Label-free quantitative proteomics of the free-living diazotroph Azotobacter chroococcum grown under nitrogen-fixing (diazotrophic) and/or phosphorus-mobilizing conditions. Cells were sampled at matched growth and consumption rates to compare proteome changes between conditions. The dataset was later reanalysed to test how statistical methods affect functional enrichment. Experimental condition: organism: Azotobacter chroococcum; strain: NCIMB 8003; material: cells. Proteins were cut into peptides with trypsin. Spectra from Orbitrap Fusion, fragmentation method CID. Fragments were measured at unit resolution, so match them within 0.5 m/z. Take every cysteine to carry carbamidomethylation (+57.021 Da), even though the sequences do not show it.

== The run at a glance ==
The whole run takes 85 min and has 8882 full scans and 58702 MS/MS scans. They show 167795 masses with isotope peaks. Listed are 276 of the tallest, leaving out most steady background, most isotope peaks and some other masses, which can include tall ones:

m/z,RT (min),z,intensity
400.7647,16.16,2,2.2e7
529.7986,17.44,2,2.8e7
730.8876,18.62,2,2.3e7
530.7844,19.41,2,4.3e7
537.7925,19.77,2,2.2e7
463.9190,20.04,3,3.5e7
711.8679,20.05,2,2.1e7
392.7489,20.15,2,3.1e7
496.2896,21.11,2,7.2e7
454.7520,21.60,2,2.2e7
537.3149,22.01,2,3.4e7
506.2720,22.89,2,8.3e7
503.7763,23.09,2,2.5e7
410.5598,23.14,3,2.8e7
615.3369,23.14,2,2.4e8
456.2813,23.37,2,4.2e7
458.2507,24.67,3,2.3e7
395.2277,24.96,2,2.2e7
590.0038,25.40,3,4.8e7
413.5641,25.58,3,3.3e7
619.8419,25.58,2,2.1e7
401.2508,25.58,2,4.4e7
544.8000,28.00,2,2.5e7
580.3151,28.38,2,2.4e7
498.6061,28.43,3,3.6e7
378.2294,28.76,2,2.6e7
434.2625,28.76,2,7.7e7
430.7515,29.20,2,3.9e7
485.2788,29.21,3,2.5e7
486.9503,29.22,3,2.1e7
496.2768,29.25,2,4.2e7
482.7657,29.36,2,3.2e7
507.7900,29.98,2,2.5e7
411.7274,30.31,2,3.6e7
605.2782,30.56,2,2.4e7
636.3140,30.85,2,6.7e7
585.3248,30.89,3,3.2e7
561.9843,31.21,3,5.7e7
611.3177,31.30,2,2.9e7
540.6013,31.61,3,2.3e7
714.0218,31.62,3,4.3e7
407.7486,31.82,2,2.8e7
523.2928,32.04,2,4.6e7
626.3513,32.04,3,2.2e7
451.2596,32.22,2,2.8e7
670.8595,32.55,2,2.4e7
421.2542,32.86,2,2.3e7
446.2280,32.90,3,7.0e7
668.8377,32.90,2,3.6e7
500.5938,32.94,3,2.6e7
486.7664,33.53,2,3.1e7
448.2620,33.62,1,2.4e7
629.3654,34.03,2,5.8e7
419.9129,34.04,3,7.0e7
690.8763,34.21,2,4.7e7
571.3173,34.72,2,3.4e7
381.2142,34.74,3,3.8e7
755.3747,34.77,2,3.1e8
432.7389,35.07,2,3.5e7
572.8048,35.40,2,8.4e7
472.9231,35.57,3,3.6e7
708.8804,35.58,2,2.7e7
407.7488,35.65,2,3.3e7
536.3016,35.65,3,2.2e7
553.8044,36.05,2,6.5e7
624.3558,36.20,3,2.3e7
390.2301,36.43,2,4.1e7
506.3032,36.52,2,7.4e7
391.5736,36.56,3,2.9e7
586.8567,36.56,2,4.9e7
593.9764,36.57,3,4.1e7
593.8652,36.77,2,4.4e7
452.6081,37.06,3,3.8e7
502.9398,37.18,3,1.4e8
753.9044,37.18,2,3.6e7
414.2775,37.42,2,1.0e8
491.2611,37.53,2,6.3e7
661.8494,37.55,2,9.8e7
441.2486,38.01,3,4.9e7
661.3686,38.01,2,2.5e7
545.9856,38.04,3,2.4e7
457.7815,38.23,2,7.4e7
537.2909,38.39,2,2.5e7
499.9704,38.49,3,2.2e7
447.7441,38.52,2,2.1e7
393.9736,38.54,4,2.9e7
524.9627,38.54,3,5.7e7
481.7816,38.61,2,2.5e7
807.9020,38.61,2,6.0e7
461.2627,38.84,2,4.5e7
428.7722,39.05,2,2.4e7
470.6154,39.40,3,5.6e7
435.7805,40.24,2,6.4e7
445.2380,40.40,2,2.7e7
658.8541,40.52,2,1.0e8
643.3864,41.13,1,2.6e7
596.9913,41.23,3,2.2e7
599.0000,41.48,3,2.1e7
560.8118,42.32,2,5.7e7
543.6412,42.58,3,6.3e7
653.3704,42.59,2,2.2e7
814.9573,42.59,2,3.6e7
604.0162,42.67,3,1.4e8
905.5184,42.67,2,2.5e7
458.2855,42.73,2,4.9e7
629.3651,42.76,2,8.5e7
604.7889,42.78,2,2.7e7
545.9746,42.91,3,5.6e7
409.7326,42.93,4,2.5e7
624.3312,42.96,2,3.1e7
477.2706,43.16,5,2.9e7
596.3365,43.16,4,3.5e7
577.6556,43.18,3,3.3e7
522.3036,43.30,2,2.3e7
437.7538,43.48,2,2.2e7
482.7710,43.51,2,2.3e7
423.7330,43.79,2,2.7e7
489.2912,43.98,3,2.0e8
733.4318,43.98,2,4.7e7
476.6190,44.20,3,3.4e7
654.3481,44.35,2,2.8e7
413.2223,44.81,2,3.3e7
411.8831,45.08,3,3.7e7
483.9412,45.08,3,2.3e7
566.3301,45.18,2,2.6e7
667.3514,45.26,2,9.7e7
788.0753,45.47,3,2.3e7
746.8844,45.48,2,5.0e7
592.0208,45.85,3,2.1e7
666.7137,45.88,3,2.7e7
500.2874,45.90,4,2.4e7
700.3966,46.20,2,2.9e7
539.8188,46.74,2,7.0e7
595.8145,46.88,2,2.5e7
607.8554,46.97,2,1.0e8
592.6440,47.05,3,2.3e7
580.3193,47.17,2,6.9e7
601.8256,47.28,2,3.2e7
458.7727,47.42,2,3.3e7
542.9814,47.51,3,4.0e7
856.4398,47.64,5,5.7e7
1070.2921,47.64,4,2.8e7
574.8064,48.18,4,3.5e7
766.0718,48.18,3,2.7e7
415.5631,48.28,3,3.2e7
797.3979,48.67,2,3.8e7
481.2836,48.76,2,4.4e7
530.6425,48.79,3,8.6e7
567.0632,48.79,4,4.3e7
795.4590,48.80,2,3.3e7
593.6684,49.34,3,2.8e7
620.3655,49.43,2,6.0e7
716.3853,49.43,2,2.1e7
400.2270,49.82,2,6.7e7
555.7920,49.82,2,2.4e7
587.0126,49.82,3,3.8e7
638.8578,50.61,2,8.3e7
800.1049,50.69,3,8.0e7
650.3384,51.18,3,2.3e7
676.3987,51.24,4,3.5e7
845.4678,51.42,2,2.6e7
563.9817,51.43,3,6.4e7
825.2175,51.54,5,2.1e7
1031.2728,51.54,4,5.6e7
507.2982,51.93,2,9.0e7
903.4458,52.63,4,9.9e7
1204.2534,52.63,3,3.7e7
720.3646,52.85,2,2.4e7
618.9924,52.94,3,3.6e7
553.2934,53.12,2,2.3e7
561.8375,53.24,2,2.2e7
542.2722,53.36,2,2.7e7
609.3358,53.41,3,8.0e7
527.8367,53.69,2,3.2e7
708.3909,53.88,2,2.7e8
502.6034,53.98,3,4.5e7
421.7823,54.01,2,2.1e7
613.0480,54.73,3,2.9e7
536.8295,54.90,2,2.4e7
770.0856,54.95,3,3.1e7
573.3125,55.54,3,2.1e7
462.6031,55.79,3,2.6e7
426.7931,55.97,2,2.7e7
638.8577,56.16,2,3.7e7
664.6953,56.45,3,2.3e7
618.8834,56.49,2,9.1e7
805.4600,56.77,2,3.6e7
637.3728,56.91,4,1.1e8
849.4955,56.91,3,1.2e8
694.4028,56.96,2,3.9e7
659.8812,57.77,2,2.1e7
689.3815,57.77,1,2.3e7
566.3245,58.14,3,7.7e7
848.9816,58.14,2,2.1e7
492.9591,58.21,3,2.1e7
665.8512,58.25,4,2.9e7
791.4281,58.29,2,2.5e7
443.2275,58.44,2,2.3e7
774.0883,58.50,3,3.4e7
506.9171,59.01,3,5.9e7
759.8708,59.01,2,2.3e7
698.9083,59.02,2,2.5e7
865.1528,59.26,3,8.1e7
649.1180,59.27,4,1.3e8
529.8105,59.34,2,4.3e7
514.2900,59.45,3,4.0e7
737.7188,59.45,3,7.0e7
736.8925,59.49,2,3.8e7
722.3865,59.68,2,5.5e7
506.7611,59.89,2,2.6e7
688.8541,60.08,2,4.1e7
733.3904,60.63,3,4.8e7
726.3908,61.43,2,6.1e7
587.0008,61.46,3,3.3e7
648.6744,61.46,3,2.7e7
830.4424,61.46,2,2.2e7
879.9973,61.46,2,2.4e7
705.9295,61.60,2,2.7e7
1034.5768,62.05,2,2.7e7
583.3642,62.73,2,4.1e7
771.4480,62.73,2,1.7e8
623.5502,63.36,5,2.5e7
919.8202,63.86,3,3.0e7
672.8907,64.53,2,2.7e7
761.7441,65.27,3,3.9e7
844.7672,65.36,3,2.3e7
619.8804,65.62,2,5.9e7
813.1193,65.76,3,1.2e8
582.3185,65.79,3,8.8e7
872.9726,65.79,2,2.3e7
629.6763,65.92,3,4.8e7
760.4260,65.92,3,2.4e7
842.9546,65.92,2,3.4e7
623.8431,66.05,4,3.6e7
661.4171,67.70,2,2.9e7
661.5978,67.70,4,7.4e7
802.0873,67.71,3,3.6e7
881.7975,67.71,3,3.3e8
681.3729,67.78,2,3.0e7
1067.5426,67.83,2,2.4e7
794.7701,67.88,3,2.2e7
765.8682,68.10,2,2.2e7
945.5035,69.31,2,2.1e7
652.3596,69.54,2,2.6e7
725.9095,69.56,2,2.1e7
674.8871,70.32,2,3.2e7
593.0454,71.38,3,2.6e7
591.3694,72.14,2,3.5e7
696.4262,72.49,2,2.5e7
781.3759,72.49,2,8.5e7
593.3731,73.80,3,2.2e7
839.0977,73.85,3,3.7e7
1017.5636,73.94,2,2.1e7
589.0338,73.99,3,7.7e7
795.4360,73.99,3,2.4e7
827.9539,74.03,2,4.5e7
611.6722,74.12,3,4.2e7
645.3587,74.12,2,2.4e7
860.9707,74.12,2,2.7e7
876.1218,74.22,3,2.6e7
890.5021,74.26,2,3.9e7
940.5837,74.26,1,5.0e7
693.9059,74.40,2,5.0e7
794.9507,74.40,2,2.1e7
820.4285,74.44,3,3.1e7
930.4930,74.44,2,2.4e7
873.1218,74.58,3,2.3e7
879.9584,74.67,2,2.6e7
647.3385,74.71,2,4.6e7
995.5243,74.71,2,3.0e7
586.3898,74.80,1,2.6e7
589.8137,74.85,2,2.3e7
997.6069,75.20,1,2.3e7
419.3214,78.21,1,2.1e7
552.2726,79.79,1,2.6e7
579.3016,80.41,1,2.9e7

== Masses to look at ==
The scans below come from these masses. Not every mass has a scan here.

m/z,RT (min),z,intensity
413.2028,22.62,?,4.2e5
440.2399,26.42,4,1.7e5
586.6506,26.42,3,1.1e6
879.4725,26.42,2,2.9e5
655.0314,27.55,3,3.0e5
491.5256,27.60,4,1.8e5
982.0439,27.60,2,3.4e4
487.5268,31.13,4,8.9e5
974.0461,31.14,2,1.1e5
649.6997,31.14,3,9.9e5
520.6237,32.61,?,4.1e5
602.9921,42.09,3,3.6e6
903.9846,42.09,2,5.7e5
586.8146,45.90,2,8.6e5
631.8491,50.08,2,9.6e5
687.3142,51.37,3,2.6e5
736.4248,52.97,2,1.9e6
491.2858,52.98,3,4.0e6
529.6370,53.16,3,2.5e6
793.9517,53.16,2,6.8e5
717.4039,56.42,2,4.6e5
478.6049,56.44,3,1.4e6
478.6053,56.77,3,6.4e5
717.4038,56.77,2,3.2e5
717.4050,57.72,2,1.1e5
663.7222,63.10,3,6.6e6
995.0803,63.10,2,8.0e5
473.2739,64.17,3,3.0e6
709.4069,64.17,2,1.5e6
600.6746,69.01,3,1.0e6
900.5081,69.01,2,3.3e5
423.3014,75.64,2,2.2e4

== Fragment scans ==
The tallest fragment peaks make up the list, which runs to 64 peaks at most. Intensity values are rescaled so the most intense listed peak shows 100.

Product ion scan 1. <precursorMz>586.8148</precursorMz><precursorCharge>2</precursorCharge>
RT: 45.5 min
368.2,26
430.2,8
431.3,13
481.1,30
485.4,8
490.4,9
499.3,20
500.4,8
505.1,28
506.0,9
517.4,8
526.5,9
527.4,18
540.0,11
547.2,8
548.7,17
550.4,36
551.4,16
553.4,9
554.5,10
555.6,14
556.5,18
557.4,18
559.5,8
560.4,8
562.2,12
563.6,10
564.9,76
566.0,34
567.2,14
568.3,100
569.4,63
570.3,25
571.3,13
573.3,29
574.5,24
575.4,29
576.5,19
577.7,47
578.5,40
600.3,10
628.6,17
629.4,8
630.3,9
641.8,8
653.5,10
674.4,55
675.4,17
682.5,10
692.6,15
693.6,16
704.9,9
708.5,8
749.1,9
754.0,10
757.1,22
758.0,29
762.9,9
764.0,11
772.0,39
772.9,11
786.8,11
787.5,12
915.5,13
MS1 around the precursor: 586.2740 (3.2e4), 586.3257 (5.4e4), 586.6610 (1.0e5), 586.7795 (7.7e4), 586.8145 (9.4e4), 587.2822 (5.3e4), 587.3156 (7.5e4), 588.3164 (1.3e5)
Ranking:
1. EQQLSPPAFR - 60%
Labelled peaks: 568.3 (b5-H2O) | 674.4 (y6) | 577.7 (p-H2O++) | 368.2 (b3-H2O) | 499.3 (b4) | 675.4 (y6 iso1) | 915.5 (y8) | 787.5 (y7) | 490.4 (y4) | 500.4 (b4 iso1)

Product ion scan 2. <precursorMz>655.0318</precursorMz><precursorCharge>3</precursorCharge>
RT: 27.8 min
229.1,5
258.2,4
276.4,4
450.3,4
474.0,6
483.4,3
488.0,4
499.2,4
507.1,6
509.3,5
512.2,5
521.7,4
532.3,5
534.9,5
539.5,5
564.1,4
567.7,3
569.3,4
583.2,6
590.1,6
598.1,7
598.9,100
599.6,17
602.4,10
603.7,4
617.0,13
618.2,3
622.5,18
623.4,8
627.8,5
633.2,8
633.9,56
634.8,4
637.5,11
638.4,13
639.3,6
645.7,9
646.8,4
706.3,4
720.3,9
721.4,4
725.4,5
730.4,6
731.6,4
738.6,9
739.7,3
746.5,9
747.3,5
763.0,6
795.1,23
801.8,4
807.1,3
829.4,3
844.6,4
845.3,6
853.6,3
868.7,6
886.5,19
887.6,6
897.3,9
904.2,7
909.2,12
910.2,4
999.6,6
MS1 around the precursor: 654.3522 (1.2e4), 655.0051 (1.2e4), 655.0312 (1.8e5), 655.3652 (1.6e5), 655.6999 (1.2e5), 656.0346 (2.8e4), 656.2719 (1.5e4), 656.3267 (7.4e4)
Ranking:
1. RHSKPNPM(ox)LGVQGGIVEK - 99%
Labelled peaks: 795.1 (b15++) | 886.5 (y9) | 622.5 (y12++) | 909.2 (b17++) | 602.4 (y6) | 720.3 (b6) | 738.6 (b14++) | 904.2 (y17++) | 887.6 (y9 iso1) | 999.6 (y10) | 730.4 (y7) | 509.3 (b4) | 721.4 (b6 iso1) | 844.6 (b16++) | 829.4 (y8)

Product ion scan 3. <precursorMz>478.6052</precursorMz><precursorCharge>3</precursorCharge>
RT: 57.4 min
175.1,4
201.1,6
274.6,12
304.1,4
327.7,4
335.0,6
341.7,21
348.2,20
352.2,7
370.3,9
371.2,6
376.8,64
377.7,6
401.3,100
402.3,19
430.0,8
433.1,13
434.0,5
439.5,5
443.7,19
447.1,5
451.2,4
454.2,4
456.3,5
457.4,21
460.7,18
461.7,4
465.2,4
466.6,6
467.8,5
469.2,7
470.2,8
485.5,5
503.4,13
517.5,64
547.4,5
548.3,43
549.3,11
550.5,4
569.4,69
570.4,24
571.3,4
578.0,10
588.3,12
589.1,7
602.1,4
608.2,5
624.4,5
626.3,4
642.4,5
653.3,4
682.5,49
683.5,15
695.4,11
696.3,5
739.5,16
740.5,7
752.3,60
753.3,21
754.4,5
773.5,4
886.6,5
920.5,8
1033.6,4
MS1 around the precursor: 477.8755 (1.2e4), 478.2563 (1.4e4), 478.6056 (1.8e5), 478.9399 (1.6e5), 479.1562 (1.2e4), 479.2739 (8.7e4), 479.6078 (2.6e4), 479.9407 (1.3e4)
Ranking:
1. KVIDLIGFM(ox)PER - 99%
Labelled peaks: 401.3 (y3) | 569.4 (b5) | 517.5 (b9++) | 376.8 (y6++) | 752.3 (y6) | 682.5 (b6) | 548.3 (y4) | 570.4 (b5 iso1) | 341.7 (b6++) | 753.3 (y6 iso1) | 348.2 (y5++) | 402.3 (y3 iso1) | 443.7 (b8++) | 739.5 (b7) | 683.5 (b6 iso1) | 433.1 (y7++) | 274.6 (y4++) | 695.4 (y5) | 549.3 (y4 iso1) | 370.3 (b7++) | 740.5 (b7 iso1) | 456.3 (b4) | 547.4 (y9++) | 886.6 (b8) | 696.3 (y5 iso1) | 304.1 (y2) | 1033.6 (b9) | 175.1 (y1) | 653.3 (y11++)

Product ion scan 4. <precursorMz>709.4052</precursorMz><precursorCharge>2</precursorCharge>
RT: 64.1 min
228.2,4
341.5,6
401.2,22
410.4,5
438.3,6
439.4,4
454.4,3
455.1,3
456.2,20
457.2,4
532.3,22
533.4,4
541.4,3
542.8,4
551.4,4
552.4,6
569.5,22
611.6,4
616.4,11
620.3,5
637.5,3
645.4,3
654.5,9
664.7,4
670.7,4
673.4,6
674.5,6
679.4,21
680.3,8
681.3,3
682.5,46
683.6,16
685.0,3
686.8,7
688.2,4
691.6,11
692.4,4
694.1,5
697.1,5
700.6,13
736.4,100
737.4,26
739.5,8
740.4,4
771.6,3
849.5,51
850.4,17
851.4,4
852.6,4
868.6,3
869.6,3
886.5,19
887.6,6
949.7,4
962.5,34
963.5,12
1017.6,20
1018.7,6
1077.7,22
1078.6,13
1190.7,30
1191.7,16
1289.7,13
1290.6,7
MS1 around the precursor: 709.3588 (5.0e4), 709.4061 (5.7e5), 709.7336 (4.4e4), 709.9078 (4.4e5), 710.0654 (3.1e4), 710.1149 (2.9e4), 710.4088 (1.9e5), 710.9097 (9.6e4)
Compared with scan 3, this peptide measures about 16.00 Da lighter. The peaks in common include that scan's b4, b5, b6, b7, b8 and y3. Moved by the same mass, divided by the ion's charge: scan 3's b9 to 1017.6, y4 to 532.3, y5 to 679.4, y6 to 736.4, y11++ to 645.4.
Ranking:
1. KVIDLIGFMPER - 99%
Labelled peaks: 736.4 (y6) | 849.5 (y7) | 682.5 (b6) | 962.5 (y8) | 1190.7 (y10) | 737.4 (y6 iso1) | 401.2 (y3) | 569.5 (b5) | 532.3 (y4) | 1077.7 (y9) | 679.4 (y5) | 456.2 (b4) | 1017.6 (b9) | 886.5 (b8) | 850.4 (y7 iso1) | 1191.7 (y10 iso1) | 683.6 (b6 iso1) | 700.6 (p-H2O++) | 1289.7 (y11) | 1078.6 (y9 iso1) | 963.5 (y8 iso1) | 654.5 (a6) | 680.3 (y5 iso1) | 739.5 (b7) | 1290.6 (y11 iso1) | 887.6 (b8 iso1) | 1018.7 (b9 iso1) | 438.3 (b4-H2O) | 552.4 (b5-NH3) | 228.2 (b2) | 457.2 (b4 iso1) | 533.4 (y4 iso1) | 740.4 (b7 iso1) | 551.4 (b5-H2O) | 869.6 (b8-NH3) | 541.4 (a5) | 645.4 (y11++) | 868.6 (b8-H2O)

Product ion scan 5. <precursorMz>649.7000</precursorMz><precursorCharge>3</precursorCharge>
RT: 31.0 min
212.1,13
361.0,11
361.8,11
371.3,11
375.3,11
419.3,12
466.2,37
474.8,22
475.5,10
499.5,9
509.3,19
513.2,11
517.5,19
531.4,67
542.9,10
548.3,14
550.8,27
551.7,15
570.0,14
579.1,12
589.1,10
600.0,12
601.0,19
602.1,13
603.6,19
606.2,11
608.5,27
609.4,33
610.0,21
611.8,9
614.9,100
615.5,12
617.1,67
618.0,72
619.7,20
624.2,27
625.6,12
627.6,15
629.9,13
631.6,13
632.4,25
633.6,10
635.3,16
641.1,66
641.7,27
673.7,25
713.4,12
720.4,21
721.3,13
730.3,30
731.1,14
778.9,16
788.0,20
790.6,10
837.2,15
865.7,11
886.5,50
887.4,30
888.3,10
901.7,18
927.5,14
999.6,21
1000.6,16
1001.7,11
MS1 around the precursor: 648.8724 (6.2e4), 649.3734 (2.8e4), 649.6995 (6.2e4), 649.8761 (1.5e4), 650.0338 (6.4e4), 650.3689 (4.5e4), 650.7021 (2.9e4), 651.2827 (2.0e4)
Compared with scan 2, this peptide measures about 16.00 Da lighter. The peaks in common include scan 2's b4, b6, y7, y9 and y10.
Ranking:
1. RHSKPNPMLGVQGGIVEK - 90%
Labelled peaks: 531.4 (b9++) | 886.5 (y9) | 609.4 (b11++) | 730.3 (y7) | 887.4 (y9 iso1) | 474.8 (b8++) | 720.4 (b6) | 999.6 (y10) | 509.3 (b4) | 1000.6 (y10 iso1) | 731.1 (y7 iso1) | 721.3 (b6 iso1) | 713.4 (y7-NH3) | 375.3 (y3)

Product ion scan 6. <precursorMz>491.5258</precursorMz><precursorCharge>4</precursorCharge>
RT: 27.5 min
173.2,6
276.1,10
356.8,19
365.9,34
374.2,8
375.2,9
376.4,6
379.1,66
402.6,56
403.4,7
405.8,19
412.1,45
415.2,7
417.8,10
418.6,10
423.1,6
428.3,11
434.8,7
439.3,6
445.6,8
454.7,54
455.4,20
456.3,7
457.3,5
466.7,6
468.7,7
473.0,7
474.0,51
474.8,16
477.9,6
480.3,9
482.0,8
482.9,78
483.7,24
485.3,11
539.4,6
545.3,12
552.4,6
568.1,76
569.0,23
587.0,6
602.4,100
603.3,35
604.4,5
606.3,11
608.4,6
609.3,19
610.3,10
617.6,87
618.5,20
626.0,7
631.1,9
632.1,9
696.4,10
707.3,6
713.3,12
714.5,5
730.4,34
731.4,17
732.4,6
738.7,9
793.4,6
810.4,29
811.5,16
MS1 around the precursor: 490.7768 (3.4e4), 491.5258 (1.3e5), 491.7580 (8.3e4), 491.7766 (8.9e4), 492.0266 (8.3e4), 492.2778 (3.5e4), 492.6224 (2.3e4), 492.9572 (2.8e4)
Same neutral mass as scan 2, at another charge and at about the same time. The peaks in common include that scan's b14++, y6 and y7.
Ranking:
1. RHSKPNPM(ox)LGVQGGIVEK - 99%
Labelled peaks: 602.4 (y6) | 617.6 (b11++) | 482.9 (b8++) | 568.1 (b10++) | 379.1 (b10+++) | 454.7 (b12+++) | 412.1 (b11+++) | 603.3 (y6 iso1) | 365.9 (y7++) | 730.4 (y7) | 731.4 (y7 iso1) | 545.3 (y5) | 713.3 (y7-NH3) | 606.3 (b5) | 276.1 (y2) | 738.7 (b14++) | 375.2 (y3) | 415.2 (y8++) | 539.4 (b9++)

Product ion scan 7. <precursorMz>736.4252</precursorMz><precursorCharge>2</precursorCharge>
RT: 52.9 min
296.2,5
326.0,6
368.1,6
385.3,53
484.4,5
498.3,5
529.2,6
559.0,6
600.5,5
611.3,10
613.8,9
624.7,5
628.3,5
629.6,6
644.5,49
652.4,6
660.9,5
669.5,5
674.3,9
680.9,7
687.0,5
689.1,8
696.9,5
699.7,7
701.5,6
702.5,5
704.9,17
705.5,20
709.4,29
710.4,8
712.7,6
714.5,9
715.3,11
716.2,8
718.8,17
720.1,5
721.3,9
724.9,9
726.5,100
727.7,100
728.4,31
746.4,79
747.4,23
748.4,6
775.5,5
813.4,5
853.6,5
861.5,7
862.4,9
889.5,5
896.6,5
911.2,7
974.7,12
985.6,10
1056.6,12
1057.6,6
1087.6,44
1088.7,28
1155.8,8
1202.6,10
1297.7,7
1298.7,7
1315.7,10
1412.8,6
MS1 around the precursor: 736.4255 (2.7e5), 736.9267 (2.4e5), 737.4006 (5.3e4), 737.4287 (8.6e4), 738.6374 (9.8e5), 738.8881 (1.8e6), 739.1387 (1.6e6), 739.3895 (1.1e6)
Ranking:
1. RLDILDSTAAVAAR - 99%
Labelled peaks: 727.7 (p-H2O++) | 726.5 (b6) | 746.4 (y8) | 385.3 (b3) | 1087.6 (y11) | 709.4 (b6-NH3) | 1088.7 (y11 iso1) | 747.4 (y8 iso1) | 1056.6 (b10) | 974.7 (y10) | 1202.6 (y12) | 985.6 (b9) | 1315.7 (y13) | 611.3 (b5) | 613.8 (b12++) | 1155.8 (b11) | 710.4 (b6-NH3 iso1) | 861.5 (y9) | 368.1 (b3-NH3) | 1057.6 (b10 iso1) | 813.4 (b7) | 896.6 (b8-H2O) | 498.3 (b4)

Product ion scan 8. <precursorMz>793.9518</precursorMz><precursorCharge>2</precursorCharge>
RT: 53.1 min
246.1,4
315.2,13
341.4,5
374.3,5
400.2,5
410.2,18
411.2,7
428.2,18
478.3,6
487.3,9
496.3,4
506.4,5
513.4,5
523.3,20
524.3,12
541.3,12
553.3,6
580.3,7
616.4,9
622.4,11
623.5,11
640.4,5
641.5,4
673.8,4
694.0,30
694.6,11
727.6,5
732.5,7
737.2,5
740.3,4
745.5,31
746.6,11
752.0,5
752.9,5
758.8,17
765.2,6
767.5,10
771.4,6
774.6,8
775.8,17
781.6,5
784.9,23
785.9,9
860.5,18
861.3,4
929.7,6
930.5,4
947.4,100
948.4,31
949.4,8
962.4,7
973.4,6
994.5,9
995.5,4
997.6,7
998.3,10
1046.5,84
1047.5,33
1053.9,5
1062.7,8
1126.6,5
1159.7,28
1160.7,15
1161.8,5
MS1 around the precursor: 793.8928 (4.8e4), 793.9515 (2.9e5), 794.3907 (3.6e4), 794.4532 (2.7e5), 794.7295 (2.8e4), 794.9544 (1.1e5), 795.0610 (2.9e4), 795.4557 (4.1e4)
Ranking:
1. SINLLVSDEELKAR - 99%
Labelled peaks: 947.4 (y8) | 1046.5 (y9) | 1047.5 (y9 iso1) | 948.4 (y8 iso1) | 745.5 (y6) | 694.0 (y12++) | 1159.7 (y10) | 784.9 (p-H2O++) | 523.3 (b5-H2O) | 428.2 (b4) | 860.5 (y7) | 410.2 (b4-H2O) | 1160.7 (y10 iso1) | 315.2 (b3) | 541.3 (b5) | 746.6 (y6 iso1) | 622.4 (b6-H2O) | 487.3 (y4) | 616.4 (y5) | 580.3 (y10++) | 640.4 (b6) | 374.3 (y3) | 727.6 (b7) | 400.2 (a4) | 513.4 (a5) | 861.3 (y7 iso1) | 246.1 (y2)

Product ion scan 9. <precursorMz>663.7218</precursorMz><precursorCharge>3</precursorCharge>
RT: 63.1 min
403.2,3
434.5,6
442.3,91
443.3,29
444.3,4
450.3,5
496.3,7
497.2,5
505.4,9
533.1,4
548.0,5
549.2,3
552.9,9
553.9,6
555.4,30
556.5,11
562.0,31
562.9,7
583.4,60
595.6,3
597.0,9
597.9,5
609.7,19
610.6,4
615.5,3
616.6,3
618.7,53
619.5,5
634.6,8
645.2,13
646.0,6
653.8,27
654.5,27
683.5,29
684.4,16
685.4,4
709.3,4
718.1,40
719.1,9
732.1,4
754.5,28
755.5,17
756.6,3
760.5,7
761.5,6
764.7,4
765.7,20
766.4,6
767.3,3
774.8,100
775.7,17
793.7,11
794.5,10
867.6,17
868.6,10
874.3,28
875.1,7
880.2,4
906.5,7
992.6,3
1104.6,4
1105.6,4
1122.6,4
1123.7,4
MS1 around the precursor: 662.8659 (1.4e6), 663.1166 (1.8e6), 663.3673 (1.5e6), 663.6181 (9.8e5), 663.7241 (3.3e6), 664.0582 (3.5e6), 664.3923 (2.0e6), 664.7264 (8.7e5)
Ranking:
1. ELPEAQRNALLAQIPLGR - 99%
Labelled peaks: 774.8 (b14++) | 442.3 (y4) | 583.4 (y11++ or y16+++) | 618.7 (b11++) | 718.1 (b13++) | 562.0 (b10++) | 555.4 (y5) | 683.5 (y6) | 443.3 (y4 iso1) | 754.5 (y7) | 874.3 (y16++) | 653.8 (b12++) | 765.7 (b14-H2O++) | 755.5 (y7 iso1) | 867.6 (y8) | 684.4 (y6 iso1) | 556.5 (y5 iso1) | 868.6 (y8 iso1) | 505.4 (b9++) | 552.9 (b10-H2O++) | 1122.6 (b10) | 1104.6 (b10-H2O)

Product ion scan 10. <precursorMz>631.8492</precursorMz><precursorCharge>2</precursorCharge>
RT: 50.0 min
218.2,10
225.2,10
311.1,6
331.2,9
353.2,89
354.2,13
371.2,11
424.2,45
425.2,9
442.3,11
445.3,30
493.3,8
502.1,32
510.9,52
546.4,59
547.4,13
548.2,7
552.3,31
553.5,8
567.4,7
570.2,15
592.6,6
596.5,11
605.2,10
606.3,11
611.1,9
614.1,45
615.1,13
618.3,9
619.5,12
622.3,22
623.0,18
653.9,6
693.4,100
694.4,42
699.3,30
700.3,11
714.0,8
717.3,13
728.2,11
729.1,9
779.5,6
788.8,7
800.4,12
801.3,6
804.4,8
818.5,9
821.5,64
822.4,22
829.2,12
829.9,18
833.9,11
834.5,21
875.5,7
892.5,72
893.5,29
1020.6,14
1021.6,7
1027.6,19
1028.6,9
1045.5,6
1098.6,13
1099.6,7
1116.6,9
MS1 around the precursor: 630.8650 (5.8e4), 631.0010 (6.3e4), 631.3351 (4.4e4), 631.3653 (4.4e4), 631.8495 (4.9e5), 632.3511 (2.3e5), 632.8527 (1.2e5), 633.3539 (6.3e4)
Ranking:
1. ELQAQFTNLAK - 99%
Labelled peaks: 693.4 (y6) | 353.2 (b3-H2O) | 892.5 (y8) | 821.5 (y7) | 546.4 (y5) | 510.9 (y9++) | 424.2 (b4-H2O) | 694.4 (y6 iso1) | 552.3 (b5-H2O) | 445.3 (y4) | 699.3 (b6-H2O) | 893.5 (y8 iso1) | 822.4 (y7 iso1) | 1027.6 (b9-H2O) | 623.0 (p-H2O++) | 570.2 (b5) | 1020.6 (y9) | 717.3 (b6) | 547.4 (y5 iso1) | 1098.6 (b10-H2O) | 800.4 (b7-H2O) | 700.3 (b6-H2O iso1) | 371.2 (b3) | 442.3 (b4) | 218.2 (y2) | 225.2 (b2-H2O) | 1116.6 (b10 or y10-NH3) | 331.2 (y3) | 818.5 (b7) | 553.5 (b5-H2O iso1) | 1021.6 (y9 iso1) | 875.5 (y8-NH3) | 567.4 (y10++) | 1045.5 (b9)

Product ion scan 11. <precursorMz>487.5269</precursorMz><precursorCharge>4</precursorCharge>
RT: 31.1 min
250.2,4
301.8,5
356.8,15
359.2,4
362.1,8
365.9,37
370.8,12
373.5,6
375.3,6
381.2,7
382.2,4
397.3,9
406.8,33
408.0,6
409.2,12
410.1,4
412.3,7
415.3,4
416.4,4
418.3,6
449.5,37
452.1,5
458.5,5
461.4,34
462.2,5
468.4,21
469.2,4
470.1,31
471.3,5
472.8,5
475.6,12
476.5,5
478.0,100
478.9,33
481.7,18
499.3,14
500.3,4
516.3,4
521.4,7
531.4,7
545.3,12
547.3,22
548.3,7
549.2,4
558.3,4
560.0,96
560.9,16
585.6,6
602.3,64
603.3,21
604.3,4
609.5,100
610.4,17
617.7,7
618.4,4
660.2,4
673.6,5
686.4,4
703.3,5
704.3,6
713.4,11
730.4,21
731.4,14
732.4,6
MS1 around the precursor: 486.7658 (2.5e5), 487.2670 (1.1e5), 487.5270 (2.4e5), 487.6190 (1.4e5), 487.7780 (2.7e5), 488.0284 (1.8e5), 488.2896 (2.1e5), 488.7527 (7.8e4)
Same neutral mass as scan 5, at another charge and at about the same time. Recurring here: scan 5's b11++, y3 and y7.
Ranking:
1. RHSKPNPMLGVQGGIVEK - 99%
Labelled peaks: 609.5 (b11++) | 560.0 (b10++) | 602.3 (y6) | 449.5 (b12+++) | 365.9 (y7++) | 406.8 (b11+++) | 603.3 (y6 iso1) | 468.4 (b13+++) | 730.4 (y7) | 409.2 (b7++) | 545.3 (y5) | 713.4 (y7-NH3) | 381.2 (b3) | 375.3 (y3)

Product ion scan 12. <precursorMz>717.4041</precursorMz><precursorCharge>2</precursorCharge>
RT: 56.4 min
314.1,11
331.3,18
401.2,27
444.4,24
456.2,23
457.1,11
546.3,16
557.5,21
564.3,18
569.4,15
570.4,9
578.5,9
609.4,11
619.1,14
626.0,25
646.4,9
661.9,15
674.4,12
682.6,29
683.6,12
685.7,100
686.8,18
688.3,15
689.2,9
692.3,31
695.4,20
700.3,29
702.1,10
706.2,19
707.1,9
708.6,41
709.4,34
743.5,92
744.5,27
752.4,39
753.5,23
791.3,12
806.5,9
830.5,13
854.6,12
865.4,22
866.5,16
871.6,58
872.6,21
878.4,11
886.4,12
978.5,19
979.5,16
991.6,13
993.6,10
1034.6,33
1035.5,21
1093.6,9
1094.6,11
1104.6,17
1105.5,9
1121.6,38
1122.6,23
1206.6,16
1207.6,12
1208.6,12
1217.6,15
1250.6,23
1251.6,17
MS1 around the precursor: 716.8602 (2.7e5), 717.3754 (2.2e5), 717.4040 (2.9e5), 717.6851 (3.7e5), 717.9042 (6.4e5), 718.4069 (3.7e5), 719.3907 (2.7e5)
Same neutral mass as scan 3, in a different charge state. The peaks in common include scan 3's b4, b5, b6, b8, y3, y5 and y6.
Ranking:
1. KVIDLIGFM(ox)PER - 99%
Labelled peaks: 708.6 (p-H2O++) | 752.4 (y6) | 682.6 (b6) | 401.2 (y3) | 753.5 (y6 iso1) | 456.2 (b4) | 865.4 (y7) | 695.4 (y5) | 978.5 (y8) | 1206.6 (y10) | 866.5 (y7 iso1) | 569.4 (b5) | 886.4 (b8) | 683.6 (b6 iso1) | 1207.6 (y10 iso1) | 1093.6 (y9)

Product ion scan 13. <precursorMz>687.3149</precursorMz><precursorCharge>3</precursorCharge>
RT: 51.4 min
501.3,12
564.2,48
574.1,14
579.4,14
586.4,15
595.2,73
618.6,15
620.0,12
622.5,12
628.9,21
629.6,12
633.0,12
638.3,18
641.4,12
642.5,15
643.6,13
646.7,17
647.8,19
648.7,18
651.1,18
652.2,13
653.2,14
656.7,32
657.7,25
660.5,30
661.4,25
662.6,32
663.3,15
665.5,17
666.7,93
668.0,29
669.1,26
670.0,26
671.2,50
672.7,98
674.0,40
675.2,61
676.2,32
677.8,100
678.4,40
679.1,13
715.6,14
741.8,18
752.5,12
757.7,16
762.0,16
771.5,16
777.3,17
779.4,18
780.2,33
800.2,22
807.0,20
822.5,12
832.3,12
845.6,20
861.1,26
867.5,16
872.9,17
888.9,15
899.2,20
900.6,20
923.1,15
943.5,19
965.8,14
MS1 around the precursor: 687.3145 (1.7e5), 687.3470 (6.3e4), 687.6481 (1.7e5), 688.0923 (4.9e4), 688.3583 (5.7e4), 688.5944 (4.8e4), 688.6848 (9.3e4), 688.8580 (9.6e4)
Ranking: unidentified

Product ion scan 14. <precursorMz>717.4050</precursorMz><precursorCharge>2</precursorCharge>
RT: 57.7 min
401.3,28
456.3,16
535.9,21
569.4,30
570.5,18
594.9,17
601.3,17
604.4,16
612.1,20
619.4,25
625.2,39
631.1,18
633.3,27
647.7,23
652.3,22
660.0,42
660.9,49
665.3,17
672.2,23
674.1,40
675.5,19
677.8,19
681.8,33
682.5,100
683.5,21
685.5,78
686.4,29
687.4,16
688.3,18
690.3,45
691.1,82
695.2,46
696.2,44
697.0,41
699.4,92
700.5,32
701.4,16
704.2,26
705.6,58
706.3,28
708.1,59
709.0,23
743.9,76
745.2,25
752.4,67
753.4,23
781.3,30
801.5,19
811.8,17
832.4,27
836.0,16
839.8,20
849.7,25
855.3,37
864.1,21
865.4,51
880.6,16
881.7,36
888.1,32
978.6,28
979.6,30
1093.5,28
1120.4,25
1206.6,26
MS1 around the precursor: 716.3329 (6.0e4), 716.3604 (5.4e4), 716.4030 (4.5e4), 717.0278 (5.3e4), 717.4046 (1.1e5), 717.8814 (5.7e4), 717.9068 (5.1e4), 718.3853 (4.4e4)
Same neutral mass as scan 3, at another charge and at about the same time. The peaks in common include that scan's b4, b5, b6, y3 and y6.
Ranking:
1. KVIDLIGFM(ox)PER - 99%
Labelled peaks: 682.5 (b6) | 752.4 (y6) | 708.1 (p-H2O++) | 865.4 (y7) | 569.4 (b5) | 1093.5 (y9) | 978.6 (y8) | 401.3 (y3) | 1206.6 (y10) | 753.4 (y6 iso1) | 683.5 (b6 iso1) | 456.3 (b4)

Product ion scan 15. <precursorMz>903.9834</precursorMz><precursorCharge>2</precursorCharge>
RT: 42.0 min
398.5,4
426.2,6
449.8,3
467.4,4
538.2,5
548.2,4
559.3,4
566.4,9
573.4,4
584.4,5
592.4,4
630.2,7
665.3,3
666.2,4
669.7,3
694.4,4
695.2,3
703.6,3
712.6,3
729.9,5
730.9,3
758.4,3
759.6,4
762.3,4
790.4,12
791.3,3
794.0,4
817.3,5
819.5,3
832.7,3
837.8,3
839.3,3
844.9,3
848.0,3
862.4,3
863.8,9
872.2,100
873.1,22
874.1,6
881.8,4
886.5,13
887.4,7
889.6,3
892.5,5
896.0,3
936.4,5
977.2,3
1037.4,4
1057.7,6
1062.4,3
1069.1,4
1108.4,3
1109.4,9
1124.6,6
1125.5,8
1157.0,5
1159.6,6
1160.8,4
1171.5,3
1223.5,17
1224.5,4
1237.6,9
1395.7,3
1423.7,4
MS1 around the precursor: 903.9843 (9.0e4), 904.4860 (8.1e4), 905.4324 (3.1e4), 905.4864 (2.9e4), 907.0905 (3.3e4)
Ranking:
1. GGLGVSIVSTNKGVM(ox)TDR - 99%
Labelled peaks: 1223.5 (y11) | 790.4 (y15++) | 566.4 (b7-H2O) | 1124.6 (y10) | 538.2 (y4) | 936.4 (y8) | 584.4 (b7) | 694.4 (y6) | 1224.5 (y11 iso1) | 1423.7 (y13)

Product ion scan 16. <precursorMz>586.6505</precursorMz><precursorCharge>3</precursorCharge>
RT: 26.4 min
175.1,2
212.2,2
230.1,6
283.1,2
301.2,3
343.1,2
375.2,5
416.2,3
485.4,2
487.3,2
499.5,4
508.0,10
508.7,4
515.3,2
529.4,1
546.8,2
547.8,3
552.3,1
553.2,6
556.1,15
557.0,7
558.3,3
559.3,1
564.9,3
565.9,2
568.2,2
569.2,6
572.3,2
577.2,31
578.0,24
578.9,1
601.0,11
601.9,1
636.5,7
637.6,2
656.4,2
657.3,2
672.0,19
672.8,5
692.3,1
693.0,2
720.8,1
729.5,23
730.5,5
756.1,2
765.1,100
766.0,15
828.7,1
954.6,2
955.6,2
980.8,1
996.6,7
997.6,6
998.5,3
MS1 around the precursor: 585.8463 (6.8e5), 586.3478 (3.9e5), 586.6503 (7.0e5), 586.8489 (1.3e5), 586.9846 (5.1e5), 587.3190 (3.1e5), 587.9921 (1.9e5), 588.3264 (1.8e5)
Ranking:
1. TKADAAPARVETGDSLR - 99%
Labelled peaks: 765.1 (y15++) | 729.5 (y14++) | 672.0 (y13++) | 556.1 (b11++) | 601.0 (y11++) | 508.0 (y9-H2O++) | 636.5 (y12++) | 553.2 (y16+++) | 230.1 (b2) | 375.2 (y3) | 558.3 (b6) | 416.2 (b4) | 301.2 (b3) | 175.1 (y1) | 487.3 (b5) | 559.3 (b6 iso1)

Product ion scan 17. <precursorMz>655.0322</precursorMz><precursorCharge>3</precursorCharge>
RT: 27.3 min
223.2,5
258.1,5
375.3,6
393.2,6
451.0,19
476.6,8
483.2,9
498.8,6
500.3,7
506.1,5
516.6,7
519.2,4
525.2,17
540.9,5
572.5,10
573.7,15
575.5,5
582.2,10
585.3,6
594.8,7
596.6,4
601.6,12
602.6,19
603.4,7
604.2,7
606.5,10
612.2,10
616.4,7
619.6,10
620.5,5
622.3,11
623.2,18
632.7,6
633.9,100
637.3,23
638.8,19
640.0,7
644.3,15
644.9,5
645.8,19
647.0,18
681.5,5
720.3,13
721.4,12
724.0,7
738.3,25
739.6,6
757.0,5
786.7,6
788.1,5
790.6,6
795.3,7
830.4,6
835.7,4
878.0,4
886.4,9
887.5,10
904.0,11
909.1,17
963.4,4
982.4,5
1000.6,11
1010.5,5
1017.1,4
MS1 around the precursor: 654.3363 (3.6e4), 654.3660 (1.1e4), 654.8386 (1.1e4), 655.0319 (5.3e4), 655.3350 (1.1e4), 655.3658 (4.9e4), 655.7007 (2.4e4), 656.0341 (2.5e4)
The same neutral mass as scan 6, at another charge and at about the same time. The peaks in common include that scan's b5, b8++, y3 and y6.
Ranking:
1. RHSKPNPM(ox)LGVQGGIVEK - 99%
Labelled peaks: 602.6 (y6) | 909.1 (b17++) | 904.0 (y17++) | 606.5 (b5) | 483.2 (b8++) | 603.4 (y6 iso1) | 375.3 (y3) | 681.5 (b12++)

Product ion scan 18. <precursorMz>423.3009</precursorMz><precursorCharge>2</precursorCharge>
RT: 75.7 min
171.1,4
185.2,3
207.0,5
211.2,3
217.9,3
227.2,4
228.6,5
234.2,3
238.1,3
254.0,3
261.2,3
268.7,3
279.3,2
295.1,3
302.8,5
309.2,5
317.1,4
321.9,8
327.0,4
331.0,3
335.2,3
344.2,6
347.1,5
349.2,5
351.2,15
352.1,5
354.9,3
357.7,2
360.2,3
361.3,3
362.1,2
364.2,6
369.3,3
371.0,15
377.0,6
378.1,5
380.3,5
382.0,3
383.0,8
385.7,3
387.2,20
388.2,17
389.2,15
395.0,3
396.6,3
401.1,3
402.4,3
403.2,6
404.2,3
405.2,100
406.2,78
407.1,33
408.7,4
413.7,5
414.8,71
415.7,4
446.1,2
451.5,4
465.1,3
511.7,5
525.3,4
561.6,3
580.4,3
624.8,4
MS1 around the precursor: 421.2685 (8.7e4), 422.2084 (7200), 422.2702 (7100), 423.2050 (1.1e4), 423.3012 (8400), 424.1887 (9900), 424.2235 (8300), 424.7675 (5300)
Ranking: no confident match

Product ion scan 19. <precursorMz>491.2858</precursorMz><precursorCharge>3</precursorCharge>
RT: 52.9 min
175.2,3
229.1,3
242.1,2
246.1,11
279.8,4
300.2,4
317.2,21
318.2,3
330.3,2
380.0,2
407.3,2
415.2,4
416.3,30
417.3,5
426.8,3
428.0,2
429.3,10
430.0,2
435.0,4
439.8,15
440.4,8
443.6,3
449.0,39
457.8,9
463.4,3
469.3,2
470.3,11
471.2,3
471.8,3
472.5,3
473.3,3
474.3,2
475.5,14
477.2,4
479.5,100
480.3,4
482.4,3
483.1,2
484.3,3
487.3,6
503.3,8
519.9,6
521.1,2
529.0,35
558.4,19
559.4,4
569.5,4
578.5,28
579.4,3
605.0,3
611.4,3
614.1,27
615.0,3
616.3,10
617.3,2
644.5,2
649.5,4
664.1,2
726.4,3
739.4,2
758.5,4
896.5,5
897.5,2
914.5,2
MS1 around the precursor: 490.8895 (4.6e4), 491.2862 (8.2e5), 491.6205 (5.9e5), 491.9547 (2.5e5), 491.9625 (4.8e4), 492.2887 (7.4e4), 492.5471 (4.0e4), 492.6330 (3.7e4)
The same neutral mass as scan 7, in a different charge state and at about the same time. Shared peaks include that scan's b5, b6 and b12++.
Ranking:
1. RLDILDSTAAVAAR - 99%
Labelled peaks: 449.0 (b8-H2O++) | 529.0 (b10++) | 416.3 (y4) | 578.5 (b11++) | 614.1 (b12++) | 317.2 (y3) | 558.4 (y6) | 470.3 (y5-NH3 or a4) | 246.1 (y2) | 457.8 (b8++) | 487.3 (y5) | 417.3 (y4 iso1) | 559.4 (y6 iso1) | 611.4 (b5) | 175.2 (y1) | 726.4 (b6) | 229.1 (y2-NH3) | 469.3 (y5-H2O) | 914.5 (b8) | 330.3 (y7++)

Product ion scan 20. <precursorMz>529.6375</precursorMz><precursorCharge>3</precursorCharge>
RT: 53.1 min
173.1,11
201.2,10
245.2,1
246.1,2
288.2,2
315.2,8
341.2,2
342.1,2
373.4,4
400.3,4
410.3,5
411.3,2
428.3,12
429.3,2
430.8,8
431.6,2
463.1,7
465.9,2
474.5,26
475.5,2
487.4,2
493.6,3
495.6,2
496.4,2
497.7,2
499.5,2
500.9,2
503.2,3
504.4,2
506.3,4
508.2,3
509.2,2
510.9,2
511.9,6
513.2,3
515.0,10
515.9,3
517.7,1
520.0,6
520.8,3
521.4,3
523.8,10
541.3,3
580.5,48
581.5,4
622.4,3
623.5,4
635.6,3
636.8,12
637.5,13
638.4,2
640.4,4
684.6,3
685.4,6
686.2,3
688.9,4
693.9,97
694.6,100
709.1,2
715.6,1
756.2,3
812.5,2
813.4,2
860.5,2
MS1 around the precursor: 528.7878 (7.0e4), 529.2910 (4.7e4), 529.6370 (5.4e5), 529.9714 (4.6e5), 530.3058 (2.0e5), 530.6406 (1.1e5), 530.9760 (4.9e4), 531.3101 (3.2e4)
Same neutral mass as scan 8, in a different charge state and at about the same time. Recurring here: scan 8's b3, b4, b5, b6, y4, y7, y10++ and y12++.
Ranking:
1. SINLLVSDEELKAR - 99%
Labelled peaks: 693.9 (y12++) | 580.5 (y10++) | 474.5 (y8++) | 636.8 (y11++) | 428.3 (b4) | 173.1 (a2) | 515.0 (y9-H2O++) | 201.2 (b2) | 430.8 (y7++) | 315.2 (b3) | 410.3 (b4-H2O) | 623.5 (b6-NH3) | 640.4 (b6) | 541.3 (b5) | 622.4 (b6-H2O) | 487.4 (y4) | 429.3 (b4 iso1) | 860.5 (y7)

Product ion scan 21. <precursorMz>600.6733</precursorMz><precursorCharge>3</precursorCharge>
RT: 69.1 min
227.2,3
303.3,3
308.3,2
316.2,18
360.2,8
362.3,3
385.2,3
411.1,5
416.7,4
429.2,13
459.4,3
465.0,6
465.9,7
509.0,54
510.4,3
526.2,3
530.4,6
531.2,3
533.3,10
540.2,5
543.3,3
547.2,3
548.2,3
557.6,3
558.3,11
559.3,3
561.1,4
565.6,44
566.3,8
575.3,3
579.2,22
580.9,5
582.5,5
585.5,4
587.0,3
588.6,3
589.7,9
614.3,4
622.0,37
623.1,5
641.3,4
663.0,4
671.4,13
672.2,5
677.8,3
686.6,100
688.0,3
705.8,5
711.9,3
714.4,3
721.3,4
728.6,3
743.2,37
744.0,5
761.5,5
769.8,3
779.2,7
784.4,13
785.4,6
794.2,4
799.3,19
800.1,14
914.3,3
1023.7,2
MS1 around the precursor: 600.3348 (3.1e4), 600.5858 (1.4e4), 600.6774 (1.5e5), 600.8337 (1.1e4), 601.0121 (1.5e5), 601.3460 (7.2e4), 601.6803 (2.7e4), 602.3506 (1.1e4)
Ranking:
1. SDLLELLSVQDKVANR - 99%
Labelled peaks: 686.6 (y12++) | 509.0 (y9++) | 565.6 (y10++) | 622.0 (y11++) | 743.2 (y13++) | 799.3 (y14++) | 316.2 (b3) | 429.2 (b4) | 671.4 (b6 or b12++) | 784.4 (b7) | 558.3 (b5) | 533.3 (y14+++) | 360.2 (y3) | 785.4 (b7 iso1) | 459.4 (y4) | 559.3 (b5 iso1)

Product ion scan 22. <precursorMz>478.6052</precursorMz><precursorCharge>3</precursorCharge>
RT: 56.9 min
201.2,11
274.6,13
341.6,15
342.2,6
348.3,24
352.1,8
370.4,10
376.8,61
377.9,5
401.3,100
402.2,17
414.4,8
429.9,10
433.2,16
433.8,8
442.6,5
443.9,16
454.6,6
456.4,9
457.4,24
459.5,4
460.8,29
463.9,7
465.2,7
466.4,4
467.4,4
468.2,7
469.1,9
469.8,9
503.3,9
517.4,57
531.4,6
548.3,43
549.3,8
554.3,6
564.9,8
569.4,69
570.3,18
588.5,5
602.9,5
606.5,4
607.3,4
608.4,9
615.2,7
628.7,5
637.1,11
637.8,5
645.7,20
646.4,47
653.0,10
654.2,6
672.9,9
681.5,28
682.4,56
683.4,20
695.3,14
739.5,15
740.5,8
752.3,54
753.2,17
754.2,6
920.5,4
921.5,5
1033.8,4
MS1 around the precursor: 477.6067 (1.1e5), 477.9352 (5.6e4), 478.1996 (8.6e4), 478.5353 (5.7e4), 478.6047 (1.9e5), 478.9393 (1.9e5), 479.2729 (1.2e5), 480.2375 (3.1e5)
Same precursor as scan 3. Recurring here: scan 3's y3, y4, y4++, y5, y5++, y6, y6++ and y7++.
Ranking:
1. KVIDLIGFM(ox)PER - 99%
Labelled peaks: 401.3 (y3) | 569.4 (b5) | 376.8 (y6++) | 517.4 (b9++) | 682.4 (b6) | 752.3 (y6) | 548.3 (y4) | 348.3 (y5++) | 683.4 (b6 iso1) | 570.3 (b5 iso1) | 753.2 (y6 iso1) | 402.2 (y3 iso1) | 443.9 (b8++) | 433.2 (y7++) | 739.5 (b7) | 341.6 (b6++) | 695.3 (y5) | 274.6 (y4++) | 201.2 (y3++) | 370.4 (b7++) | 456.4 (b4) | 549.3 (y4 iso1) | 740.5 (b7 iso1)

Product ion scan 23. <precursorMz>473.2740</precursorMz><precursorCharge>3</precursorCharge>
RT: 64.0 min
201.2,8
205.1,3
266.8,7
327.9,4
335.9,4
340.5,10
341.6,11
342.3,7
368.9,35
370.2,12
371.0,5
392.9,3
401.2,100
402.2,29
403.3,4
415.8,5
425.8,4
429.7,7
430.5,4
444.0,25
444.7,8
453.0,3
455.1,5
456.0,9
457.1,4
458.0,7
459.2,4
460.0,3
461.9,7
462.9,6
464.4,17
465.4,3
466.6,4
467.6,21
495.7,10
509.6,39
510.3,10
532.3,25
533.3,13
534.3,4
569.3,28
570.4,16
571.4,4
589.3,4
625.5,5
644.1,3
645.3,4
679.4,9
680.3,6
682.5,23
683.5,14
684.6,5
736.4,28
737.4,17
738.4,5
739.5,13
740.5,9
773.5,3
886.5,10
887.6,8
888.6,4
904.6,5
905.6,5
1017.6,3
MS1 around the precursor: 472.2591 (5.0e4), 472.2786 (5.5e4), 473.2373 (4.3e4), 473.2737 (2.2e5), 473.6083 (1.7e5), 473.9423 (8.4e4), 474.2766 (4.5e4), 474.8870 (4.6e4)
The same neutral mass as scan 4, in a different charge state and at about the same time. Shared peaks include that scan's b7, b8, b9, y3, y4, y5, y6 and y11++.
Ranking:
1. KVIDLIGFMPER - 99%
Labelled peaks: 401.2 (y3) | 509.6 (b9++) | 368.9 (y6++) | 402.2 (y3 iso1) | 569.3 (b5) | 736.4 (y6) | 444.0 (b8++) | 532.3 (y4) | 682.5 (b6) | 467.6 (p-H2O+++) | 737.4 (y6 iso1) | 739.5 (b7) | 370.2 (b7++) | 341.6 (b6++) | 886.5 (b8) | 340.5 (y5++) | 679.4 (y5) | 201.2 (y3++) | 266.8 (y4++) | 645.3 (y11++) | 1017.6 (b9)

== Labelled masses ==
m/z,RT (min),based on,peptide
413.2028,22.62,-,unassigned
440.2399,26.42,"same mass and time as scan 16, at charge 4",TKADAAPARVETGDSLR
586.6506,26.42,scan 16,TKADAAPARVETGDSLR
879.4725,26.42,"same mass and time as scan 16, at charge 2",TKADAAPARVETGDSLR
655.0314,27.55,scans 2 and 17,RHSKPNPM(ox)LGVQGGIVEK
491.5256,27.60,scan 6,RHSKPNPM(ox)LGVQGGIVEK
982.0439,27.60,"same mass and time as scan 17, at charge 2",RHSKPNPM(ox)LGVQGGIVEK
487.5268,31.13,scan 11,RHSKPNPMLGVQGGIVEK
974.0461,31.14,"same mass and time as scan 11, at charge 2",RHSKPNPMLGVQGGIVEK
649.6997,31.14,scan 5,RHSKPNPMLGVQGGIVEK
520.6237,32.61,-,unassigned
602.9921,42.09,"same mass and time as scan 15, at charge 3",GGLGVSIVSTNKGVM(ox)TDR
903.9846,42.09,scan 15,GGLGVSIVSTNKGVM(ox)TDR
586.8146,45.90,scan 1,EQQLSPPAFR (uncertain)
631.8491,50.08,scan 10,ELQAQFTNLAK
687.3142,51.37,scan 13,unassigned
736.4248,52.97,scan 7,RLDILDSTAAVAAR
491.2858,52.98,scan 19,RLDILDSTAAVAAR
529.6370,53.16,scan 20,SINLLVSDEELKAR
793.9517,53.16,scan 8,SINLLVSDEELKAR
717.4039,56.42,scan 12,KVIDLIGFM(ox)PER
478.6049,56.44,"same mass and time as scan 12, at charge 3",KVIDLIGFM(ox)PER
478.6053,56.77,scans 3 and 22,KVIDLIGFM(ox)PER
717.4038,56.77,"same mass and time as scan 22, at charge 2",KVIDLIGFM(ox)PER
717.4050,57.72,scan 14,KVIDLIGFM(ox)PER
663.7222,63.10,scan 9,ELPEAQRNALLAQIPLGR
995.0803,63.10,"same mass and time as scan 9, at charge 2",ELPEAQRNALLAQIPLGR
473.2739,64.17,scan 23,KVIDLIGFMPER
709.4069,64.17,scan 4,KVIDLIGFMPER
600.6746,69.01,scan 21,SDLLELLSVQDKVANR
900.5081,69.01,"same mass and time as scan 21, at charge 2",SDLLELLSVQDKVANR
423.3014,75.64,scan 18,unassigned